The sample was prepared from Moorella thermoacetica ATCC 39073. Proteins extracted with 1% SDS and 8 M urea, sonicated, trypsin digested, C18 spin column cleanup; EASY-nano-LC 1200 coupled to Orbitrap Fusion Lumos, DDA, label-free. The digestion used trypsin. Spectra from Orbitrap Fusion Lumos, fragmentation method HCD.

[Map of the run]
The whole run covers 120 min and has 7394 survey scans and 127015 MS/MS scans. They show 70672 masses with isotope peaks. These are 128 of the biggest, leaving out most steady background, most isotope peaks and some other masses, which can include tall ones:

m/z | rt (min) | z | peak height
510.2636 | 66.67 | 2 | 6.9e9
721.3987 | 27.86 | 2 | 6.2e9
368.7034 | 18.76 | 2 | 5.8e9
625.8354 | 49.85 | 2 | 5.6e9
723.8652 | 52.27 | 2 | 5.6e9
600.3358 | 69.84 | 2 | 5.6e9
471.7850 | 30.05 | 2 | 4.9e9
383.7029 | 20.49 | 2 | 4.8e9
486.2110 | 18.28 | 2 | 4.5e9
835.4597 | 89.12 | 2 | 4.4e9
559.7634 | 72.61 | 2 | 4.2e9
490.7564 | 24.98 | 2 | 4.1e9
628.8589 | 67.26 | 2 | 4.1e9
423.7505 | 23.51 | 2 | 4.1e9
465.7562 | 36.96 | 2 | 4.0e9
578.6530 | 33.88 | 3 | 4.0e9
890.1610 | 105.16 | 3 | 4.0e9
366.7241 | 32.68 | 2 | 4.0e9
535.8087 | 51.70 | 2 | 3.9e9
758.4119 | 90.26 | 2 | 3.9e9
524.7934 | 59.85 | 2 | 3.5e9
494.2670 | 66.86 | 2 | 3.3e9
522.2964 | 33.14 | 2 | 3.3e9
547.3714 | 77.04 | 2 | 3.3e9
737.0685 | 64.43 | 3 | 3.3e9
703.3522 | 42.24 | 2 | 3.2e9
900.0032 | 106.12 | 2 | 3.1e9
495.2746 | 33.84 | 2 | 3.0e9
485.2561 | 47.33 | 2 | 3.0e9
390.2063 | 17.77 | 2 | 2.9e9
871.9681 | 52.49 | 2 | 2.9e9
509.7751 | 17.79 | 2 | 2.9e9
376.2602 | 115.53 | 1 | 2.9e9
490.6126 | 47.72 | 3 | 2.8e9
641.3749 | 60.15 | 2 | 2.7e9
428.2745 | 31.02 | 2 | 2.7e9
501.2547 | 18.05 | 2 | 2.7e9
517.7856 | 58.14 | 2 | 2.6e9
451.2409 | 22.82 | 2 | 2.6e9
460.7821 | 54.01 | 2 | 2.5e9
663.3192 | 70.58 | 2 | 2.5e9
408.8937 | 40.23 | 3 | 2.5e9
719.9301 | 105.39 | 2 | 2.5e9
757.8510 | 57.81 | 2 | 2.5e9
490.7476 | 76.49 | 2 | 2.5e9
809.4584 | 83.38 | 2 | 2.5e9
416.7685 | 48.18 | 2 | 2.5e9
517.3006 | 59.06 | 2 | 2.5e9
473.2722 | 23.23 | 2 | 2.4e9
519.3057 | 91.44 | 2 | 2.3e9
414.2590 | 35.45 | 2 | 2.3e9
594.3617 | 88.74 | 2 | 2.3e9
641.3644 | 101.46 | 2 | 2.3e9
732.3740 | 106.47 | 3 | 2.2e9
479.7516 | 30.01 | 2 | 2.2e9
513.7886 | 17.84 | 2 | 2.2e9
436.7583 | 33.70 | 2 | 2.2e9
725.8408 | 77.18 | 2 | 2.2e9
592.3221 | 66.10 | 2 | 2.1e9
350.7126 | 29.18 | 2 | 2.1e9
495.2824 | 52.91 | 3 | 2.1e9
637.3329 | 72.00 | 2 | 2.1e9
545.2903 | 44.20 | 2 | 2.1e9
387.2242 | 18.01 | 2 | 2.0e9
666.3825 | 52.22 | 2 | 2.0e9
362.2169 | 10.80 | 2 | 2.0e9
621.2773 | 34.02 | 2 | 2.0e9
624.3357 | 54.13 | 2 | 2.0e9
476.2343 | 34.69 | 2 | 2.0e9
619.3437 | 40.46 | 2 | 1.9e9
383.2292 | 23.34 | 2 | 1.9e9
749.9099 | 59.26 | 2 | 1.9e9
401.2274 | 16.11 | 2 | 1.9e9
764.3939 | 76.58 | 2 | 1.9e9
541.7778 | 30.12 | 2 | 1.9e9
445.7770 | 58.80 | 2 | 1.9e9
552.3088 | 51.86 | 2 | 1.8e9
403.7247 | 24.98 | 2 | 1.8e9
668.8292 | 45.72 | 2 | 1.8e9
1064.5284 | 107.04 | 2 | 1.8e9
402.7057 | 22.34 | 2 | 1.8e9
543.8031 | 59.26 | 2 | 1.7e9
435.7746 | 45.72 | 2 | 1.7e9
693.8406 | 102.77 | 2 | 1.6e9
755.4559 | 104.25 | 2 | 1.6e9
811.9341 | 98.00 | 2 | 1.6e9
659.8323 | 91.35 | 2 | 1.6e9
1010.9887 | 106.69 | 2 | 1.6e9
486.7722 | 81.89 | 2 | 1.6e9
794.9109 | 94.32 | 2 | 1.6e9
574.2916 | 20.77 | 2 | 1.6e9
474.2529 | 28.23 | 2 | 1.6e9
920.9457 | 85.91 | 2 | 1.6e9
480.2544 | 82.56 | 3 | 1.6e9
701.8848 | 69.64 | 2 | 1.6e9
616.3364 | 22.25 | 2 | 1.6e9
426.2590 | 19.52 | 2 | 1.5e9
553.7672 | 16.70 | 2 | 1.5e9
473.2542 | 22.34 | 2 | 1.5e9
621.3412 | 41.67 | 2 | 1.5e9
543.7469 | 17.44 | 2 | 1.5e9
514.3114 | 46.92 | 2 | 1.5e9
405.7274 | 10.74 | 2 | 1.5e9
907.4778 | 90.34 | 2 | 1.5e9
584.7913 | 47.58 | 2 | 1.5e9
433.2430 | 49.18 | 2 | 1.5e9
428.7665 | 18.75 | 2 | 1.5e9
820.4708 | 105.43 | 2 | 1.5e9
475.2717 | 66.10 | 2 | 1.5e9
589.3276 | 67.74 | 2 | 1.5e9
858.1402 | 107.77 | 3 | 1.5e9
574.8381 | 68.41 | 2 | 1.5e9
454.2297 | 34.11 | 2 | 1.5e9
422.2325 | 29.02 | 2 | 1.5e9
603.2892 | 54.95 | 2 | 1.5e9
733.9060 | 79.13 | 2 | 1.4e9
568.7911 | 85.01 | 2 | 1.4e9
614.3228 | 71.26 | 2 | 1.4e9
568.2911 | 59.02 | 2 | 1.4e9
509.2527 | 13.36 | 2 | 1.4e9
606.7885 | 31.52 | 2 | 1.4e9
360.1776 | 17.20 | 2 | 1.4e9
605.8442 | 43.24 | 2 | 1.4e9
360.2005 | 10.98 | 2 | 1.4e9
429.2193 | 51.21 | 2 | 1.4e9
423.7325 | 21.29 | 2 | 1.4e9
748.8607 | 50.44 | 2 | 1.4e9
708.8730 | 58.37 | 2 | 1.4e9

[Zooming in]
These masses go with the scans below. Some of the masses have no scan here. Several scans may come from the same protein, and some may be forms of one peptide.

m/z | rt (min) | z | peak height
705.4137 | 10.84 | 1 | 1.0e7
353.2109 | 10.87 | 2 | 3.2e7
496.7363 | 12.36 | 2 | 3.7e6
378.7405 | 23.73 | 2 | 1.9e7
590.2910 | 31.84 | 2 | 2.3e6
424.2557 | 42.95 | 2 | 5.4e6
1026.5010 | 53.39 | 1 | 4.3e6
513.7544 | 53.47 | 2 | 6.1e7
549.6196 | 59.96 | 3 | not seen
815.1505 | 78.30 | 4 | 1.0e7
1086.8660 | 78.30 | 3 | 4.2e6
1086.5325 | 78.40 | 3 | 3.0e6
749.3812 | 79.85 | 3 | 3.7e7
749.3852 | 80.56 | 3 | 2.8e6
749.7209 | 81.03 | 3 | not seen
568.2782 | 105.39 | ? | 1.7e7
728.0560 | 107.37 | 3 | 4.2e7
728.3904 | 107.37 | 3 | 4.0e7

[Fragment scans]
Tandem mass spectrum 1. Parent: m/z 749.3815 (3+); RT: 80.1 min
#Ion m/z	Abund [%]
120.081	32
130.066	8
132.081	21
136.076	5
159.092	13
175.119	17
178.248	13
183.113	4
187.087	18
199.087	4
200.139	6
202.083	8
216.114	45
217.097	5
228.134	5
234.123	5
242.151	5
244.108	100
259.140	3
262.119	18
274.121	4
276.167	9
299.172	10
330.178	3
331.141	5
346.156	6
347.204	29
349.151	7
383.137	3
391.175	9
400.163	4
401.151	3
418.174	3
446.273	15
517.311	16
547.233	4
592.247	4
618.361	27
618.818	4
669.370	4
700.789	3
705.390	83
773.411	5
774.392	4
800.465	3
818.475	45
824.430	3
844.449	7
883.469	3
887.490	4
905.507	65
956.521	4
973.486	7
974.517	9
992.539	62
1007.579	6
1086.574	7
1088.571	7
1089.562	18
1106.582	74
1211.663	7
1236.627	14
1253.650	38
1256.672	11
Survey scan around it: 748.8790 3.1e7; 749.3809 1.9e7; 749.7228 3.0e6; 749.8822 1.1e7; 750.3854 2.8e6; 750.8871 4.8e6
Interpreted peaks: no ion series assigned
Suggested sequence: no confident match

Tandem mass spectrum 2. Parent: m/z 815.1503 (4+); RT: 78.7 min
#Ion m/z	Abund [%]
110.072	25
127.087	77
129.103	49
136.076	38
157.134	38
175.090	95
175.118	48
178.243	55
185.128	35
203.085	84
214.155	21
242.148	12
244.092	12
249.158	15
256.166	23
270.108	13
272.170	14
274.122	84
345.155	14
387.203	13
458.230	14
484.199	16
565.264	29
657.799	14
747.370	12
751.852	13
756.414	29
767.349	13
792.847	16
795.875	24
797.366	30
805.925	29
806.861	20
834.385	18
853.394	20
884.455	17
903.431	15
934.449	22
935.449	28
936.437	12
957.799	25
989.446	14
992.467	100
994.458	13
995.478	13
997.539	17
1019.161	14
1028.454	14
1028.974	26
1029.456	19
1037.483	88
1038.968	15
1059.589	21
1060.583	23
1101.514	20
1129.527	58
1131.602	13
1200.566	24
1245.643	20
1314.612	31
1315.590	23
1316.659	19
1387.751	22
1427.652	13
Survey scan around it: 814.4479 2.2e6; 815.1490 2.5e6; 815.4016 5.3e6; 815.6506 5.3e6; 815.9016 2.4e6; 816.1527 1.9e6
Interpreted peaks: y1 +R at 175.118; y6 at 747.370; y7 +S at 834.385; y8 +T at 935.449; y9 +G at 992.467; y10 +H at 1129.527; y10²⁺ at 565.264; y11 +A at 1200.566; y12 +N at 1314.612; y12²⁺ at 657.799; y14²⁺ +YI at 795.875; y15²⁺ +D at 853.394; y19²⁺ at 1037.483; y20²⁺ +K at 1101.514; y27³⁺ at 957.799; y28³⁺ +L at 995.478; y29³⁺ +A at 1019.161; b2 +AM at 203.085; b3 +A at 274.122; b4 +L at 387.203; y19-H2O²⁺ at 1028.454; y19-NH3²⁺ at 1028.974; y27-NH3²⁺ at 1427.652; a2 at 175.090; internal-AL-CO at 157.134; internal-AL at 185.128; internal-AGL at 242.148; internal-DAG at 244.092; internal-ALA at 256.166; internal-PGD at 270.108; imm. H at 110.072; imm. Y at 136.076
Suggested sequence: AMALALEDAGLKPGDVDYINAHGTSTELNDR
Match confidence: confident

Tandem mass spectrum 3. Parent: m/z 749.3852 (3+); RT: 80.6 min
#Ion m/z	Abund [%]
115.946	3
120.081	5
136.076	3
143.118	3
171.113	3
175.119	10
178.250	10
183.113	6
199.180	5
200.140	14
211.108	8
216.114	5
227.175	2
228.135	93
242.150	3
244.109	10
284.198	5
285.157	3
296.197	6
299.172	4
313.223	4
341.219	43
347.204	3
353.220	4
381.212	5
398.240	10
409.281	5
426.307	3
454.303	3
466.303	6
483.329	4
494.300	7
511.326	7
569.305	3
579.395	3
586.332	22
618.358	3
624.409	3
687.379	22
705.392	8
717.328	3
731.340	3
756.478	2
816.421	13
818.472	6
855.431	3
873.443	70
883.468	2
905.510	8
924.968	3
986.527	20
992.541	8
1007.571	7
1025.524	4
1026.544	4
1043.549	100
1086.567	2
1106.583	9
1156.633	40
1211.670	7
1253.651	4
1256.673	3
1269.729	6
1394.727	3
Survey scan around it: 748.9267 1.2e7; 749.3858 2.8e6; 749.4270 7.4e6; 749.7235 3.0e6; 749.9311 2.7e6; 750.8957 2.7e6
Interpreted peaks: y1 +R at 175.119; y7 at 756.478; y10 +GGH at 1007.571; y12 +GF at 1211.670; y18²⁺ at 924.968; b2 +QV at 228.135; b3 +A at 299.172; b4 +V at 398.240; y4-NH3 at 483.329; y11-NH3²⁺ at 569.305; b2-NH3 at 211.108; b4-NH3 at 381.212; a2 at 200.140; internal-AVA at 242.150; internal-AIV at 284.198; imm. F at 120.081
Suggested sequence: QVAVAMSNSFGFGGHNAAIVLR
Match confidence: probable
Apparently also in the isolation window: LNIIGLGETPSGGLR, charge 2, m/z 748.93; its peaks: b3 at 341.219; b4 at 454.303; b5 at 511.326; y6 at 586.332; b6 at 624.409; y7 at 687.379; y8 at 816.421; y9 at 873.443; y10 at 986.527; y11 at 1043.549; y12 at 1156.633

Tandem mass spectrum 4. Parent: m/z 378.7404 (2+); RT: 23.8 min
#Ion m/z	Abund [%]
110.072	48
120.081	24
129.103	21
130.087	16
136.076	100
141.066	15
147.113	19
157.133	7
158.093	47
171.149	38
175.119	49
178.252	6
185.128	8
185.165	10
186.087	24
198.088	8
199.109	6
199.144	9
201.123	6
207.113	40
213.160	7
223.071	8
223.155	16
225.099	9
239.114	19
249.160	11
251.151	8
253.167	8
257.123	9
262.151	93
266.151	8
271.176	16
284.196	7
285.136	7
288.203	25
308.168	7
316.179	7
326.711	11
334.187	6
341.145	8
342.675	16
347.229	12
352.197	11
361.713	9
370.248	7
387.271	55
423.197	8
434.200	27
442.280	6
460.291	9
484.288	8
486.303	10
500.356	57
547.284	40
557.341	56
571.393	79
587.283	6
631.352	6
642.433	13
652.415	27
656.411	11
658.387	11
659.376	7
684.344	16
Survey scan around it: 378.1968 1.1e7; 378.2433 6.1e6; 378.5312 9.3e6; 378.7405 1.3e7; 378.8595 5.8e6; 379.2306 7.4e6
Interpreted peaks: y1 +R at 175.119; y2 +L at 288.203; y3 +V at 387.271; y4 +I at 500.356; y5 +A at 571.393; y6 +A at 642.433; b2 +NA at 186.087; b3 +A at 257.123; y2-NH3 at 271.176; y3-NH3 at 370.248; b3-H2O at 239.114; b4-H2O at 352.197; a2 at 158.093; internal-AIV at 284.196
Suggested sequence: NAAIVLR
Match confidence: confident

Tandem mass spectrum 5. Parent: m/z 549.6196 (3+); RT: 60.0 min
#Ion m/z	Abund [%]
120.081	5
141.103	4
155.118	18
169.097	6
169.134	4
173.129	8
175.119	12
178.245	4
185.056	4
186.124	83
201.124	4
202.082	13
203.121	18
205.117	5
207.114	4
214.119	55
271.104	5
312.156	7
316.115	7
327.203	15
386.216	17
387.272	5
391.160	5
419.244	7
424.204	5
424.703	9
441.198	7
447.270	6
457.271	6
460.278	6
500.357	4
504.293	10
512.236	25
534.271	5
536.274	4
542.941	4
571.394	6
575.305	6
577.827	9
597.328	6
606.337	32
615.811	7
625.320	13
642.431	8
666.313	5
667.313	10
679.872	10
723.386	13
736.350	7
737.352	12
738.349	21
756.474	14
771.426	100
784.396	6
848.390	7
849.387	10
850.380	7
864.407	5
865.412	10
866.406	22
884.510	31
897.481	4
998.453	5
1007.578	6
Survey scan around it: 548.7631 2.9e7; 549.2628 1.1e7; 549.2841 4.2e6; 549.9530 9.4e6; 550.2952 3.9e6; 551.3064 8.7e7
Against scan 3, this peptide measures about 599.30 Da lighter. Recurring here: that scan's y1, y7 and y10.
Interpreted peaks: y1 +R at 175.119; y3 +VL at 387.272; y4 +I at 500.357; y5 +A at 571.394; y6 +A at 642.431; y7 +N at 756.474; y8²⁺ +H at 447.270; y10 +GG at 1007.578; y10²⁺ at 504.293; y11²⁺ +F at 577.827; y12²⁺ +G at 606.337; y13²⁺ +F at 679.872; y14²⁺ +S at 723.386; b2 +SN at 202.082; b2-NH3 at 185.056; b3-H2O at 271.104; imm. F at 120.081
Suggested sequence: SNSFGFGGHNAAIVLR
Match confidence: confident

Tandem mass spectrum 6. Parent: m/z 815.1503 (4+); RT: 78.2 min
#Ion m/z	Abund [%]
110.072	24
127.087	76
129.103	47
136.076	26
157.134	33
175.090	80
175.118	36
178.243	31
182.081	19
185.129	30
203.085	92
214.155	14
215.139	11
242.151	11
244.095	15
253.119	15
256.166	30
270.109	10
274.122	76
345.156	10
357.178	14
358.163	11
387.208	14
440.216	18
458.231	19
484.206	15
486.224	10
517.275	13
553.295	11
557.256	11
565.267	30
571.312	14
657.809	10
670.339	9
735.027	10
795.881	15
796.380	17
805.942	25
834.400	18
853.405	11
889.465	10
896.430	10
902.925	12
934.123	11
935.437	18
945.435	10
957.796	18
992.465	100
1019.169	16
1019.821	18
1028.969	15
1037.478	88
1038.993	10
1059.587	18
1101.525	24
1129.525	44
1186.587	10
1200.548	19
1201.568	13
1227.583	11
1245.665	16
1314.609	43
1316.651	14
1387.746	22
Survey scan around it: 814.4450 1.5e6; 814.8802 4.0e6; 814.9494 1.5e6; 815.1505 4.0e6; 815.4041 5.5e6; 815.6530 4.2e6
Same precursor as scan 2. Recurring here: scan 2's y12, y12²⁺, y14²⁺, y15²⁺, y19²⁺, y20²⁺, y27³⁺ and y29³⁺.
Interpreted peaks: y1 +R at 175.118; y4 +LND at 517.275; y7 +STE at 834.400; y8 +T at 935.437; y9 +G at 992.465; y10 +H at 1129.525; y10²⁺ at 565.267; y11 +A at 1200.548; y12 +N at 1314.609; y12²⁺ at 657.809; y14²⁺ +YI at 795.881; y15²⁺ +D at 853.405; y16²⁺ +V at 902.925; y19²⁺ +PGD at 1037.478; y20²⁺ +K at 1101.525; y22²⁺ +GL at 1186.587; y25³⁺ +EDA at 896.430; y26³⁺ +L at 934.123; y27³⁺ +A at 957.796; y29³⁺ +AL at 1019.169; b2 +AM at 203.085; b3 +A at 274.122; b4 +L at 387.208; y19-NH3²⁺ at 1028.969; a2 at 175.090; internal-AL-CO at 157.134; internal-AL at 185.129; internal-AGL at 242.151; internal-DAG at 244.095; internal-ALA at 256.166; internal-PGD at 270.109; internal-ELN at 357.178; internal-LED at 358.163; internal-PGDVD at 484.206; imm. H at 110.072; imm. Y at 136.076; y14²⁺ M+1 at 796.380
Suggested sequence: AMALALEDAGLKPGDVDYINAHGTSTELNDR
Match confidence: confident

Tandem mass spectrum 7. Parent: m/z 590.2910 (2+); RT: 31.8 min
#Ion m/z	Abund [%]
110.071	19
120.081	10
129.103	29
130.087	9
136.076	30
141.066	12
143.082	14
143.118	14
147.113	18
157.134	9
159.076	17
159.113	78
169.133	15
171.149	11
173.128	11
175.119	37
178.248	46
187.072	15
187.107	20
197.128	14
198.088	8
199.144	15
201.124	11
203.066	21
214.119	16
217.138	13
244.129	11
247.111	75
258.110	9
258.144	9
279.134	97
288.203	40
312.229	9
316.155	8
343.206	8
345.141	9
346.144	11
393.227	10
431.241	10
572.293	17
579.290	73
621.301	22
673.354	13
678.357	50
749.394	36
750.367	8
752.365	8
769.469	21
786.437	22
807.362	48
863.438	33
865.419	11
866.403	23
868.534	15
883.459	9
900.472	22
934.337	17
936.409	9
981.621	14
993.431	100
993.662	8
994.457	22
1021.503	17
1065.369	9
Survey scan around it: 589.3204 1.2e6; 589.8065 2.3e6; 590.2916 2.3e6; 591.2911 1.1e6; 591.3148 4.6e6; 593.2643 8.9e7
Interpreted peaks: y1 +R at 175.119; y3 +AF at 393.227; y5 +GE at 579.290; y6 +V at 678.357; y7 +A at 749.394; y8 +N at 863.438; y10 +GT at 1021.503; b2 +AS at 159.076; b2-H2O at 141.066; b3-H2O at 198.088; internal-GEA at 258.110; imm. F at 120.081
Suggested sequence: ASGTNAVGEAFR
Match confidence: confident

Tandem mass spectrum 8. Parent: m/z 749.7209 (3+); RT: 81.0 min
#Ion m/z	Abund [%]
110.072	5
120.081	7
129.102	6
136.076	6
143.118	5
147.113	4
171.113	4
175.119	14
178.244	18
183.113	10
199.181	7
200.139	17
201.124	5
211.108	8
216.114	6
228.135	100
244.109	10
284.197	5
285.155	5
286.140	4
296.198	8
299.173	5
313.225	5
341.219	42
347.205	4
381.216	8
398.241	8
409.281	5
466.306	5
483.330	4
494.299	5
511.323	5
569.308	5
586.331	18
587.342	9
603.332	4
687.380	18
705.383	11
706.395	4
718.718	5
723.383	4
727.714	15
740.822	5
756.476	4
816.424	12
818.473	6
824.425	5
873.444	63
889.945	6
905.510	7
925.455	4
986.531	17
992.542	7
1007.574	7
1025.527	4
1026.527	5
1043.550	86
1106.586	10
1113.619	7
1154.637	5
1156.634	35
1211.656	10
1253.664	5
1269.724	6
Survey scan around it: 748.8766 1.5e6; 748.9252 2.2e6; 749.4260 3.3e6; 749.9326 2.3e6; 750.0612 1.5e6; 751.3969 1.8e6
Compared with scan 3, this peptide measures about 1.01 Da heavier. The peaks in common include that scan's b2, b3, b4, y1, y7, y10 and y12. Moved by the same mass, divided by the ion's charge: that scan's y18²⁺ to 925.455.
Interpreted peaks: y1 +R at 175.119; y7 at 756.476; y10 +GGH at 1007.574; y11 +F at 1154.637; y12 +G at 1211.656; y14²⁺ +SF at 723.383; y16²⁺ +SN(+0.98) at 824.425; y17²⁺ +M at 889.945; y18²⁺ +A at 925.455; b2 +QV at 228.135; b3 +A at 299.173; b4 +V at 398.241; y4-NH3 at 483.330; y11-NH3²⁺ at 569.308; b2-NH3 at 211.108; b4-NH3 at 381.216; a2 at 200.139; internal-AIV at 284.197; internal-VAVA at 341.219; imm. H at 110.072; imm. F at 120.081
Suggested sequence: QVAVAMSN(+0.98)SFGFGGHNAAIVLR
Match confidence: probable

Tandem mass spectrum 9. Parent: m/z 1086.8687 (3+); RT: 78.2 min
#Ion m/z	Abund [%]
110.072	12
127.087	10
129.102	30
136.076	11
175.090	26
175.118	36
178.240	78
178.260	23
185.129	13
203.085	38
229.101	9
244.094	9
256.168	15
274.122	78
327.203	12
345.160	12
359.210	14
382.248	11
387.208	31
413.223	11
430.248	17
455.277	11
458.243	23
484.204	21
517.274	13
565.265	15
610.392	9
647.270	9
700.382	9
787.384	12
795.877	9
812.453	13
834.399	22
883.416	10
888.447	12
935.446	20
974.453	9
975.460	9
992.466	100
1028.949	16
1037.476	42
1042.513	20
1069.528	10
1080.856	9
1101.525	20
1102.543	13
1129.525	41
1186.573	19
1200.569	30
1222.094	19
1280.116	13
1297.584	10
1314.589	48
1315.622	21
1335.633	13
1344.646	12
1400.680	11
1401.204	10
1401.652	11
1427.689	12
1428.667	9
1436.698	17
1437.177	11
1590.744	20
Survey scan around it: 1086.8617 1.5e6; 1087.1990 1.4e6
Interpreted peaks: y1 +R at 175.118; y4 +LND at 517.274; y7 +STE at 834.399; y8 +T at 935.446; y9 +G at 992.466; y10 +H at 1129.525; y10²⁺ at 565.265; y11 +A at 1200.569; y12 +N at 1314.589; y13 +I at 1427.689; y14 +Y at 1590.744; y14²⁺ at 795.877; y19²⁺ at 1037.476; y20²⁺ +K at 1101.525; y22²⁺ +GL at 1186.573; y23²⁺ +A at 1222.094; y26²⁺ +LED at 1400.680; b2 +AM at 203.085; b3 +A at 274.122; b4 +L at 387.208; b5 +A at 458.243; b7 +LE at 700.382; y9-H2O at 974.453; y12-NH3 at 1297.584; y19-NH3²⁺ at 1028.949; y25-NH3²⁺ at 1335.633; b15-NH3 at 1436.698; a2 at 175.090; a4 at 359.210; a5 at 430.248; precursor-NH3³⁺ at 1080.856; internal-AL at 185.129; internal-DAG at 244.094; internal-ALA at 256.168; internal-PGDVD at 484.204; internal-PGDVDY at 647.270; imm. H at 110.072; imm. Y at 136.076; y9-H2O M+1 at 975.460
Suggested sequence: AMALALEDAGLKPGDVDYINAHGTSTELNDR isolated at M+1
Match confidence: confident

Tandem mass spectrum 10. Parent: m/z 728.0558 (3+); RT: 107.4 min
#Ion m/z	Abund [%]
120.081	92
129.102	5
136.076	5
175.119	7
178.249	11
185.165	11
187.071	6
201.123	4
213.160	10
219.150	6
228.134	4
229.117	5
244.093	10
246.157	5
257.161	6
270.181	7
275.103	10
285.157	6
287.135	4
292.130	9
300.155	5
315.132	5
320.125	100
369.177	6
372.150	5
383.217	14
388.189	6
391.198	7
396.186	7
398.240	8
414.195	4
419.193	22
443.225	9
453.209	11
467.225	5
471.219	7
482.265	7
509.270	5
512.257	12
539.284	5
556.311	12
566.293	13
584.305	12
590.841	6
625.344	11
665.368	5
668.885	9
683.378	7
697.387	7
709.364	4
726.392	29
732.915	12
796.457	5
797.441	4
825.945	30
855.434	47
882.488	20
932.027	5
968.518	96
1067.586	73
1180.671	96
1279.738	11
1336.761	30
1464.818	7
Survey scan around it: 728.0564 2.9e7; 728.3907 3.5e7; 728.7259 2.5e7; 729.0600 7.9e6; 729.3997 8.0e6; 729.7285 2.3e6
Interpreted peaks: y1 +R at 175.119; y2 +A at 246.157; y3 +H at 383.217; y4 +E at 512.257; y5 +L at 625.344; y6 +T at 726.392; y7 +E at 855.434; y8 +L at 968.518; y9 +V at 1067.586; y10 +L at 1180.671; y10²⁺ at 590.841; y11 +V at 1279.738; y12 +G at 1336.761; y12²⁺ at 668.885; y14 +GA at 1464.818; y14²⁺ at 732.915; y15²⁺ +E at 797.441; y16²⁺ +G at 825.945; y17²⁺ +L at 882.488; y18²⁺ +V at 932.027; b3 +DGF at 320.125; b4 +V at 419.193; y6-NH3 at 709.364; a3 at 292.130; a4 at 391.198; internal-VL-CO at 185.165; internal-GE at 187.071; internal-VL at 213.160; internal-AGV at 228.134; internal-GEG at 244.093; internal-VLG at 270.181; internal-GAGV at 285.157; internal-LGE at 300.155; internal-GEGA at 315.132; imm. F at 120.081
Suggested sequence: DGFVLGEGAGVLVLETLEHAR
Match confidence: confident

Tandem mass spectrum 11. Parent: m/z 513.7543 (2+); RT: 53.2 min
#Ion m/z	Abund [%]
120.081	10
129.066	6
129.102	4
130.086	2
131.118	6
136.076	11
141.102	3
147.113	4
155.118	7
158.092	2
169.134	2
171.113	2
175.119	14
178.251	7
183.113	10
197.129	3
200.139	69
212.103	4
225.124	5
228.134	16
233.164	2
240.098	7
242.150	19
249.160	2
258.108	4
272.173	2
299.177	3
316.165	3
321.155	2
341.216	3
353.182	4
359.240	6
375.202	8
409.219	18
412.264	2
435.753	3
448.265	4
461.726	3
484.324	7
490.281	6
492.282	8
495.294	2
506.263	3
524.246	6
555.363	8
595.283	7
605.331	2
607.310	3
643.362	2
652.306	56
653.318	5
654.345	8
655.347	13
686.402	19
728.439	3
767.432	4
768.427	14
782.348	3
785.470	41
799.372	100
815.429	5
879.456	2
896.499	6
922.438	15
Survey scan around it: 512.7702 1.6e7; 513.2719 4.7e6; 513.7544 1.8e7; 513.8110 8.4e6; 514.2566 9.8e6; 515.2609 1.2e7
Interpreted peaks: y1 +R at 175.119; y3 +AY at 409.219; y4 +D at 524.246; y5 +A at 595.283; y6 +G at 652.306; y7 +F at 799.372; b2 +NL at 228.134; b3 +F at 375.202; y1-NH3 at 158.092; y2-NH3 at 321.155; y7-NH3 at 782.348; a2 at 200.139; internal-GA at 129.066; internal-ADA at 258.108; imm. F at 120.081; imm. Y at 136.076
Suggested sequence: NLFGADAYR
Match confidence: confident
Apparently also in the isolation window: LQVMAPIVR, charge 2, m/z 513.81; its peaks: b2 at 242.150; b3 at 341.216; y4 at 484.324; y5 at 555.363; y6 at 686.402; y7 at 785.470

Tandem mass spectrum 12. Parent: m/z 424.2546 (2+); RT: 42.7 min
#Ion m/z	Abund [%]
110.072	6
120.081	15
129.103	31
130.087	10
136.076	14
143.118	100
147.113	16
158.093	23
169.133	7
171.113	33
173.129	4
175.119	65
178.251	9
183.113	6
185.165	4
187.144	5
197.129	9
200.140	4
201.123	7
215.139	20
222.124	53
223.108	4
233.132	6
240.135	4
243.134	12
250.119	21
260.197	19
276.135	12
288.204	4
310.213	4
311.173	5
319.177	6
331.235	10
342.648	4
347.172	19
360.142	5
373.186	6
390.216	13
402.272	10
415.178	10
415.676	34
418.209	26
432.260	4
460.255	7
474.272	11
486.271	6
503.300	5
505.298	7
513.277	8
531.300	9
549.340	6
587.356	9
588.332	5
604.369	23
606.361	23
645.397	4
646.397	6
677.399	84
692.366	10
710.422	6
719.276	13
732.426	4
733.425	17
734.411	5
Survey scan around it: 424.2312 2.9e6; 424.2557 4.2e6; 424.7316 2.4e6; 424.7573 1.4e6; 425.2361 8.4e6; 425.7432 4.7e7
Interpreted peaks: y1 +K at 147.113; y2 +L at 260.197; y3 +A at 331.235; y4 +A at 402.272; y5 +F at 549.340; y6 +G at 606.361; y7 +A at 677.399; b2 +AV at 171.113; y1-H2O at 129.103; y1-NH3 at 130.087; a2 at 143.118; internal-AGF at 276.135; internal-AGFA at 347.172; imm. F at 120.081
Suggested sequence: AVAGFAALK
Match confidence: confident

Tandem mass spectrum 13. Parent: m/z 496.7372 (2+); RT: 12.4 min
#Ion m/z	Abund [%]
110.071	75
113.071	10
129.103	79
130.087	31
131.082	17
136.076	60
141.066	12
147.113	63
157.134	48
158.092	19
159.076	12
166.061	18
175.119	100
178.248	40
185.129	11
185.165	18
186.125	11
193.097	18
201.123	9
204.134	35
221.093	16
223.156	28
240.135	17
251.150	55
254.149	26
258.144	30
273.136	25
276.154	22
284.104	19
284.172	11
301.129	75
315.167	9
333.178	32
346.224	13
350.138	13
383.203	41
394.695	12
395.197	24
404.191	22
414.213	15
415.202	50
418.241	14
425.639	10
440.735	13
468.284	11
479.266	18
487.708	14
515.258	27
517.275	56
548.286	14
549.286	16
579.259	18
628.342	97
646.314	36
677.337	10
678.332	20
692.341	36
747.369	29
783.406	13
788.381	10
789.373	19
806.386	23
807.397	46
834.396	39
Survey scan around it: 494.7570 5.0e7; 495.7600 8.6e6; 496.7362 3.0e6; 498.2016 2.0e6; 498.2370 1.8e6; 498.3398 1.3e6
Relative to scan 2, this peptide measures about 2265.11 Da lighter. Recurring here: scan 2's y1, y6 and y7.
Interpreted peaks: y1 +R at 175.119; y3 +ND at 404.191; y4 +L at 517.275; y5 +E at 646.314; y6 +T at 747.369; y7 +S at 834.396; b2 +GT at 159.076; y1-NH3 at 158.092; b2-H2O at 141.066; a2 at 131.082
Suggested sequence: GTSTELNDR
Match confidence: confident

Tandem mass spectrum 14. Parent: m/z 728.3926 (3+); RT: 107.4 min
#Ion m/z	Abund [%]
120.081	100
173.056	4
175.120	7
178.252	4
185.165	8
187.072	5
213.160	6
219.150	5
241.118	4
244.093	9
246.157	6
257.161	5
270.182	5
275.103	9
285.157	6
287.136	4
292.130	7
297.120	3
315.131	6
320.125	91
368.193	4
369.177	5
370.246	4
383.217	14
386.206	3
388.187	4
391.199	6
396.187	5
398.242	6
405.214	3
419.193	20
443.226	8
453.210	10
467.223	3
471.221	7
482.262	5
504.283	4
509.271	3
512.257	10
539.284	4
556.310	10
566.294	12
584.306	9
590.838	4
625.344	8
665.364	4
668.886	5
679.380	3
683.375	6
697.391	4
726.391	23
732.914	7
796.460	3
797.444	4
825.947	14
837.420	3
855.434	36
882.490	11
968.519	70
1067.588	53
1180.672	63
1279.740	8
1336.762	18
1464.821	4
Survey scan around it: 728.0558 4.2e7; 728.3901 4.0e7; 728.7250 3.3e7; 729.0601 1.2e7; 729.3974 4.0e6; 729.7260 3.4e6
Interpreted peaks: y1 +R at 175.120; y2 +A at 246.157; y3 +H at 383.217; y4 +E at 512.257; y5 +L at 625.344; y6 +T at 726.391; y7 +E at 855.434; y8 +L at 968.519; y9 +V at 1067.588; y10 +L at 1180.672; y10²⁺ at 590.838; y11 +V at 1279.740; y12 +G at 1336.762; y12²⁺ at 668.886; y14 +GA at 1464.821; y14²⁺ at 732.914; y16²⁺ +GE at 825.947; y17²⁺ +L at 882.490; b2 +DG at 173.056; b3 +F at 320.125; b4 +V at 419.193; y7-H2O at 837.420; a3 at 292.130; a4 at 391.199; internal-VL-CO at 185.165; internal-GE at 187.072; internal-VL at 213.160; internal-GEG at 244.093; internal-VLG at 270.182; internal-GAGV at 285.157; internal-GEGA at 315.131; imm. F at 120.081
Suggested sequence: DGFVLGEGAGVLVLETLEHAR isolated at M+1
Match confidence: confident

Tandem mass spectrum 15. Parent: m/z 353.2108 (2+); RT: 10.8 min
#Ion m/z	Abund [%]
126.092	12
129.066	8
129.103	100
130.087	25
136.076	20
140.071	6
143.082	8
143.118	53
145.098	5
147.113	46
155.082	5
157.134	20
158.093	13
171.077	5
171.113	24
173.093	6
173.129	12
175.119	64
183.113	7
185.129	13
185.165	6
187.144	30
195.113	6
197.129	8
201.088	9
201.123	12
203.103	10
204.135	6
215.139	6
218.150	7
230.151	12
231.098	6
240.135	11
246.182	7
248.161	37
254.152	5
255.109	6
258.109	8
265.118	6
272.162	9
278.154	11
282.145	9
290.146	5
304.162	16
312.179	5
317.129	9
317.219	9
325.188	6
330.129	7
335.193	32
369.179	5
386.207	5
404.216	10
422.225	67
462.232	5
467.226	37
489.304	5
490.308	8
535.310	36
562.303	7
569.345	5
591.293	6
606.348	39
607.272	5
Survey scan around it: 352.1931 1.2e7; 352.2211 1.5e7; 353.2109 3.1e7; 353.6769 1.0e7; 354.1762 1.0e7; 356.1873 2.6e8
Interpreted peaks: y1 +K at 147.113; y2 +T at 248.161; y3 +S at 335.193; y4 +S at 422.225; y5 +I at 535.310; y6 +A at 606.348; b2 +VA at 171.113; y1-H2O at 129.103; y1-NH3 at 130.087; y2-H2O at 230.151; y4-H2O at 404.216; y4-NH3²⁺ at 203.103; a2 at 143.118; internal-AIS-H2O at 254.152; internal-AIS at 272.162
Suggested sequence: VAISSTK
Match confidence: confident

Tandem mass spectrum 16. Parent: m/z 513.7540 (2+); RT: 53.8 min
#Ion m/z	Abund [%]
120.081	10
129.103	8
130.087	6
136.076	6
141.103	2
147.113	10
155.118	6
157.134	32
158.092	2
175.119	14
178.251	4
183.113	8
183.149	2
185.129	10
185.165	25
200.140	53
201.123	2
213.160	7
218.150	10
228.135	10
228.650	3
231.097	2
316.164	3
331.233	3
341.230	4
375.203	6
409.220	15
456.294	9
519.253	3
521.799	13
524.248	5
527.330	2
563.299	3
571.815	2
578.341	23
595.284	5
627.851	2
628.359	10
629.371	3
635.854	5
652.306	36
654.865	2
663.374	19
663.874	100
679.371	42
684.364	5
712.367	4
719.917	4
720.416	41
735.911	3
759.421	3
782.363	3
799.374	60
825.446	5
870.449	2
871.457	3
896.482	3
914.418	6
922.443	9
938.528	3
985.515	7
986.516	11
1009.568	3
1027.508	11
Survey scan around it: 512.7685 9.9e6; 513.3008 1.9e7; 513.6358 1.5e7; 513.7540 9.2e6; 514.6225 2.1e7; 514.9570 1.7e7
Same precursor as scan 11. Shared peaks include that scan's b2, b3, y1, y3, y4, y5, y6 and y7.
Interpreted peaks: y1 +R at 175.119; y3 +AY at 409.220; y4 +D at 524.248; y5 +A at 595.284; y6 +G at 652.306; y7 +F at 799.374; b2 +NL at 228.135; b3 +F at 375.203; y1-NH3 at 158.092; a2 at 200.140; imm. F at 120.081; imm. Y at 136.076
Suggested sequence: NLFGADAYR
Match confidence: confident
Apparently also in the isolation window: VLALRPEMTAPIAR, charge 3, m/z 513.30; its peaks: b2 at 213.160; y4 at 456.294; y5 at 527.330; y7 at 759.421; y9 at 985.515

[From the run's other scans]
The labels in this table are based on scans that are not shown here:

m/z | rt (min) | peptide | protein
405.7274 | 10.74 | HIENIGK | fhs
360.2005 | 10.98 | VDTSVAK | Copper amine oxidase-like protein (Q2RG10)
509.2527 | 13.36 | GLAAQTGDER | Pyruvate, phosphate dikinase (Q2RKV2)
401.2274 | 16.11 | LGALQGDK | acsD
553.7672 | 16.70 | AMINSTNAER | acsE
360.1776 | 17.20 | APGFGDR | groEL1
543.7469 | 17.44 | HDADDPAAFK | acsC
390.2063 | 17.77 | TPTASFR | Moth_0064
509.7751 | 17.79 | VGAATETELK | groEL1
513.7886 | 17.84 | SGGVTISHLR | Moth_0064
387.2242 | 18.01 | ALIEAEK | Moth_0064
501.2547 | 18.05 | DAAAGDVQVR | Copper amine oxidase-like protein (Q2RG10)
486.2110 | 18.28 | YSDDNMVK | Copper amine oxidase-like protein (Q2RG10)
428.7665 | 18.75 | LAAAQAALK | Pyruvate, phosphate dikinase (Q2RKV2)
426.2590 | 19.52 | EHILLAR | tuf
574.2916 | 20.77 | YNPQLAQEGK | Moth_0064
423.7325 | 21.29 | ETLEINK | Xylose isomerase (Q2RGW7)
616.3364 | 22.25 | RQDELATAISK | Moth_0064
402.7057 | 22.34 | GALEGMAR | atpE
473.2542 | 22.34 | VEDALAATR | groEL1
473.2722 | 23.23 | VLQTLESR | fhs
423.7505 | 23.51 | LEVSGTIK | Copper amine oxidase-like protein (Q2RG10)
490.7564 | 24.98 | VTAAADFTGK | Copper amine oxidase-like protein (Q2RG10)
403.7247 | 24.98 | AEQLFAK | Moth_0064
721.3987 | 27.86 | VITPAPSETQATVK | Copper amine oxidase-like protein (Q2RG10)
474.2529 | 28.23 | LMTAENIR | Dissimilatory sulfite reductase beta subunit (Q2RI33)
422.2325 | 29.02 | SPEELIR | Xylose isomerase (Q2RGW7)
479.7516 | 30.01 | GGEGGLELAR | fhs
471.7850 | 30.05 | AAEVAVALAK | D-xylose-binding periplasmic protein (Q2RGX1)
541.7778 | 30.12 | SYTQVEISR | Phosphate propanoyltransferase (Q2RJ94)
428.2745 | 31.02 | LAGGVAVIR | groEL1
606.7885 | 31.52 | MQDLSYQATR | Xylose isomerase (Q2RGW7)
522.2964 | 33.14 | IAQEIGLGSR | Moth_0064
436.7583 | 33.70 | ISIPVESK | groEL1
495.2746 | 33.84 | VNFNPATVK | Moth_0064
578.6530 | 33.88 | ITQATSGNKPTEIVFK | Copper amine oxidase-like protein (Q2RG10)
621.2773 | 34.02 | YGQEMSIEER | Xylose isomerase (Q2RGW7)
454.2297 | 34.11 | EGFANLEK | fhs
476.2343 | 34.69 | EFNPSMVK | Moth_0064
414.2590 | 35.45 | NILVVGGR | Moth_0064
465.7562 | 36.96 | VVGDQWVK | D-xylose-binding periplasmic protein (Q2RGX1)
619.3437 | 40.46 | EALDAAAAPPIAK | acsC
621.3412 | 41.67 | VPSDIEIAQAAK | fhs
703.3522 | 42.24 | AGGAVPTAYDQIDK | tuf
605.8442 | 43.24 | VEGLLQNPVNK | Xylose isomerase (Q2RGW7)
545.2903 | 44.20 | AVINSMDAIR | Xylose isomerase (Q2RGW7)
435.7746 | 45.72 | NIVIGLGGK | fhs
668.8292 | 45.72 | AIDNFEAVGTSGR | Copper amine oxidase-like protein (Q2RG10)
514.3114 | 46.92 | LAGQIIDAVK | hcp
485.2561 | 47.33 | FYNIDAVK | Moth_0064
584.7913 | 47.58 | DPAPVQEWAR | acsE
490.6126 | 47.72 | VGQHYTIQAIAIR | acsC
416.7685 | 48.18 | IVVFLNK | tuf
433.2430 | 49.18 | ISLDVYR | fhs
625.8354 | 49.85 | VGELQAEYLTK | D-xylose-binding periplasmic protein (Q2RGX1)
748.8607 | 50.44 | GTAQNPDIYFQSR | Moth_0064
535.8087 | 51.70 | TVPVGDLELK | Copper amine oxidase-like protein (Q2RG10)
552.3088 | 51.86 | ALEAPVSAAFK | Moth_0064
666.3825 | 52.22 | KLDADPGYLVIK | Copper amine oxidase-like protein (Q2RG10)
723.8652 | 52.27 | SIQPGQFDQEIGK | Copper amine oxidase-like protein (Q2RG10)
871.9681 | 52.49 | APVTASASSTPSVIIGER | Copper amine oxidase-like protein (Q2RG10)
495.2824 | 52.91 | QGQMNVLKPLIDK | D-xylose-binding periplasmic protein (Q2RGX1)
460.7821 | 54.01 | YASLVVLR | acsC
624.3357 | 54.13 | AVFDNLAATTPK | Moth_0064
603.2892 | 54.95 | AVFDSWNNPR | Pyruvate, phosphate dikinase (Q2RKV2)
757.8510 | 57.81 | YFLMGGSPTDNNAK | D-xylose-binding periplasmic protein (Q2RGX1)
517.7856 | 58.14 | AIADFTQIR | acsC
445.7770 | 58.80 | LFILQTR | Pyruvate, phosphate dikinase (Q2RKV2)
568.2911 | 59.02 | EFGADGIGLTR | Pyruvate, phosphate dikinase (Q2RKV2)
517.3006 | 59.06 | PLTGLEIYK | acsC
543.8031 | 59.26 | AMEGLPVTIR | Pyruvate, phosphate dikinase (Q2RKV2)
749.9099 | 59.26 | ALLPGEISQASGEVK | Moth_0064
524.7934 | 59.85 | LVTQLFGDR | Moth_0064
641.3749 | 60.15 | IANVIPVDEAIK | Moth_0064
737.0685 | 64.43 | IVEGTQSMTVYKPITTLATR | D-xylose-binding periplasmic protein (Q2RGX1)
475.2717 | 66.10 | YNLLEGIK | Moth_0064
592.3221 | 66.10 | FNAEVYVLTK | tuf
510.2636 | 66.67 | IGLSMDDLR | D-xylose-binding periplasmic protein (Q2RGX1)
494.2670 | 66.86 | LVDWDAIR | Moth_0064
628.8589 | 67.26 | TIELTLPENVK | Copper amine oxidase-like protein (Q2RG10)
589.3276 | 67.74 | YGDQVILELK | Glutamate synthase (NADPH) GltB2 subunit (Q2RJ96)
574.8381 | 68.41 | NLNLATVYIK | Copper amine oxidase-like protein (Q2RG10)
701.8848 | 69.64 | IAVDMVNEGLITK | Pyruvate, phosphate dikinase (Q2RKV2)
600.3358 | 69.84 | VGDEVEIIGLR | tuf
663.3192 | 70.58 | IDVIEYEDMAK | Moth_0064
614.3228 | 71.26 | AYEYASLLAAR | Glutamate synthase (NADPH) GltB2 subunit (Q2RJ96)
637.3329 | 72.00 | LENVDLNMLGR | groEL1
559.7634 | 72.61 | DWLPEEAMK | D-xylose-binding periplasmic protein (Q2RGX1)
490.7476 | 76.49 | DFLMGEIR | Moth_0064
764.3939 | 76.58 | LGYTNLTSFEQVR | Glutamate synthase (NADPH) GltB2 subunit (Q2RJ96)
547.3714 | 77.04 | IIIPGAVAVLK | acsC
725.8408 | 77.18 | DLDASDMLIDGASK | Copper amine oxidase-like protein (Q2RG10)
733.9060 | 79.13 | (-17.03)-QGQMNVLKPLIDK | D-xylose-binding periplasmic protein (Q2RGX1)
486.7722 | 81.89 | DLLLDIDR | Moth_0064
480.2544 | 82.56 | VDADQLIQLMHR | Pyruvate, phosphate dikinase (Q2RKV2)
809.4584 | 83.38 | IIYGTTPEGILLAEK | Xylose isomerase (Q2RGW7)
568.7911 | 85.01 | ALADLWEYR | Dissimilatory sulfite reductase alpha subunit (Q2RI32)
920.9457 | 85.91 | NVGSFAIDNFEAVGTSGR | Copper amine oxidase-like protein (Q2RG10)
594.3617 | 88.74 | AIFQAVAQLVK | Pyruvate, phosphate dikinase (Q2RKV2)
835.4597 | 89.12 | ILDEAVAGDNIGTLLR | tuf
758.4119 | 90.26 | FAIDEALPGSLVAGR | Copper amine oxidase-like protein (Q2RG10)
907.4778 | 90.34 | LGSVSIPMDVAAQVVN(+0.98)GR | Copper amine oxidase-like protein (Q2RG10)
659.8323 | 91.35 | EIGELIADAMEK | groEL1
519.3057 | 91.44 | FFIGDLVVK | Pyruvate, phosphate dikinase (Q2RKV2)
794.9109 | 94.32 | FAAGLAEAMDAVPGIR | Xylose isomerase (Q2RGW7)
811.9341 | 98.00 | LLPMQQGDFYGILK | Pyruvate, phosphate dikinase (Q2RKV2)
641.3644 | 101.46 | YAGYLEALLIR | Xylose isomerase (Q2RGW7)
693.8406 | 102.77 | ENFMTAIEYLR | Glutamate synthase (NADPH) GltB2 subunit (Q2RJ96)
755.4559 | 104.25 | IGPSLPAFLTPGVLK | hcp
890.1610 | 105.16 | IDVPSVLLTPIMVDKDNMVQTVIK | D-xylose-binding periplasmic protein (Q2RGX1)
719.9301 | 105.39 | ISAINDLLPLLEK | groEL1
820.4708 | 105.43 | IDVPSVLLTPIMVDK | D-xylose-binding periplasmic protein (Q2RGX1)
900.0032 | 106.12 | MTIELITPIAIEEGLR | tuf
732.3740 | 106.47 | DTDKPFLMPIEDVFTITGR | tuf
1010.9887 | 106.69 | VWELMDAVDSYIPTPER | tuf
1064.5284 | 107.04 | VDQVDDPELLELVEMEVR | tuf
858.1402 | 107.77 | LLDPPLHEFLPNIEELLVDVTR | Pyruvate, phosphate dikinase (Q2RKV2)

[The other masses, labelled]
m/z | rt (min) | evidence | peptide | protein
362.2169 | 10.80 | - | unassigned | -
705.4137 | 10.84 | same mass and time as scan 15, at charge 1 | VAISSTK | 3-oxoacyl-[acyl-carrier-protein] synthase 2 (Q2RJX3)
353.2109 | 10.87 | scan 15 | VAISSTK | 3-oxoacyl-[acyl-carrier-protein] synthase 2 (Q2RJX3)
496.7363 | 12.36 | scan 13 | GTSTELNDR | 3-oxoacyl-[acyl-carrier-protein] synthase 2 (Q2RJX3)
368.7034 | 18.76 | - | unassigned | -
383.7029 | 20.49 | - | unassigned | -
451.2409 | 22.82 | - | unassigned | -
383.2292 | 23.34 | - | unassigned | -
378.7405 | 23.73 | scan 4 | NAAIVLR | 3-oxoacyl-[acyl-carrier-protein] synthase 2 (Q2RJX3)
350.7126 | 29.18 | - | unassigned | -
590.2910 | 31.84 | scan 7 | ASGTNAVGEAFR | 3-oxoacyl-[acyl-carrier-protein] synthase 2 (Q2RJX3)
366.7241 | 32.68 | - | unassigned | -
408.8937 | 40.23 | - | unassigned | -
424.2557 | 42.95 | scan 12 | AVAGFAALK | 3-oxoacyl-[acyl-carrier-protein] synthase 2 (Q2RJX3)
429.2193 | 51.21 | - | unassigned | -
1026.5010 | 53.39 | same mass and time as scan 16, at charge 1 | NLFGADAYR | 3-oxoacyl-[acyl-carrier-protein] synthase 2 (Q2RJX3)
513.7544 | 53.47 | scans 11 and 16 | NLFGADAYR | 3-oxoacyl-[acyl-carrier-protein] synthase 2 (Q2RJX3)
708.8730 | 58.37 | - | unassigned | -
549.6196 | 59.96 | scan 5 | SNSFGFGGHNAAIVLR | 3-oxoacyl-[acyl-carrier-protein] synthase 2 (Q2RJX3)
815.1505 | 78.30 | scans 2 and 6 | AMALALEDAGLKPGDVDYINAHGTSTELNDR | 3-oxoacyl-[acyl-carrier-protein] synthase 2 (Q2RJX3)
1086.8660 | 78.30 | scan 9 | AMALALEDAGLKPGDVDYINAHGTSTELNDR isolated at M+1 | 3-oxoacyl-[acyl-carrier-protein] synthase 2 (Q2RJX3)
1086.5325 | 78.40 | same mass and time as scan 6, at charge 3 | AMALALEDAGLKPGDVDYINAHGTSTELNDR | 3-oxoacyl-[acyl-carrier-protein] synthase 2 (Q2RJX3)
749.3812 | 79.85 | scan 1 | unassigned | -
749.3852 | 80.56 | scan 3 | QVAVAMSNSFGFGGHNAAIVLR | 3-oxoacyl-[acyl-carrier-protein] synthase 2 (Q2RJX3)
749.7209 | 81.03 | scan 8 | QVAVAMSN(+0.98)SFGFGGHNAAIVLR | 3-oxoacyl-[acyl-carrier-protein] synthase 2 (Q2RJX3)
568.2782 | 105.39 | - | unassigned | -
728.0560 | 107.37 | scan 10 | DGFVLGEGAGVLVLETLEHAR | 3-oxoacyl-[acyl-carrier-protein] synthase 2 (Q2RJX3)
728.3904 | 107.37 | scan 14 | DGFVLGEGAGVLVLETLEHAR isolated at M+1 | 3-oxoacyl-[acyl-carrier-protein] synthase 2 (Q2RJX3)
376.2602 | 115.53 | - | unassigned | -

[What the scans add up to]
- Scans 2, 3, 4, 5, 6, 7, 8, 9, 10, 11, 12, 13, 14, 15 and 16: 10 peptides of 3-oxoacyl-[acyl-carrier-protein] synthase 2 (Moth_0950, Q2RJX3). These scans cover residues 164-175, 198-206, 227-247, 282-312, 320-335 and 388-409 of its 411 residues.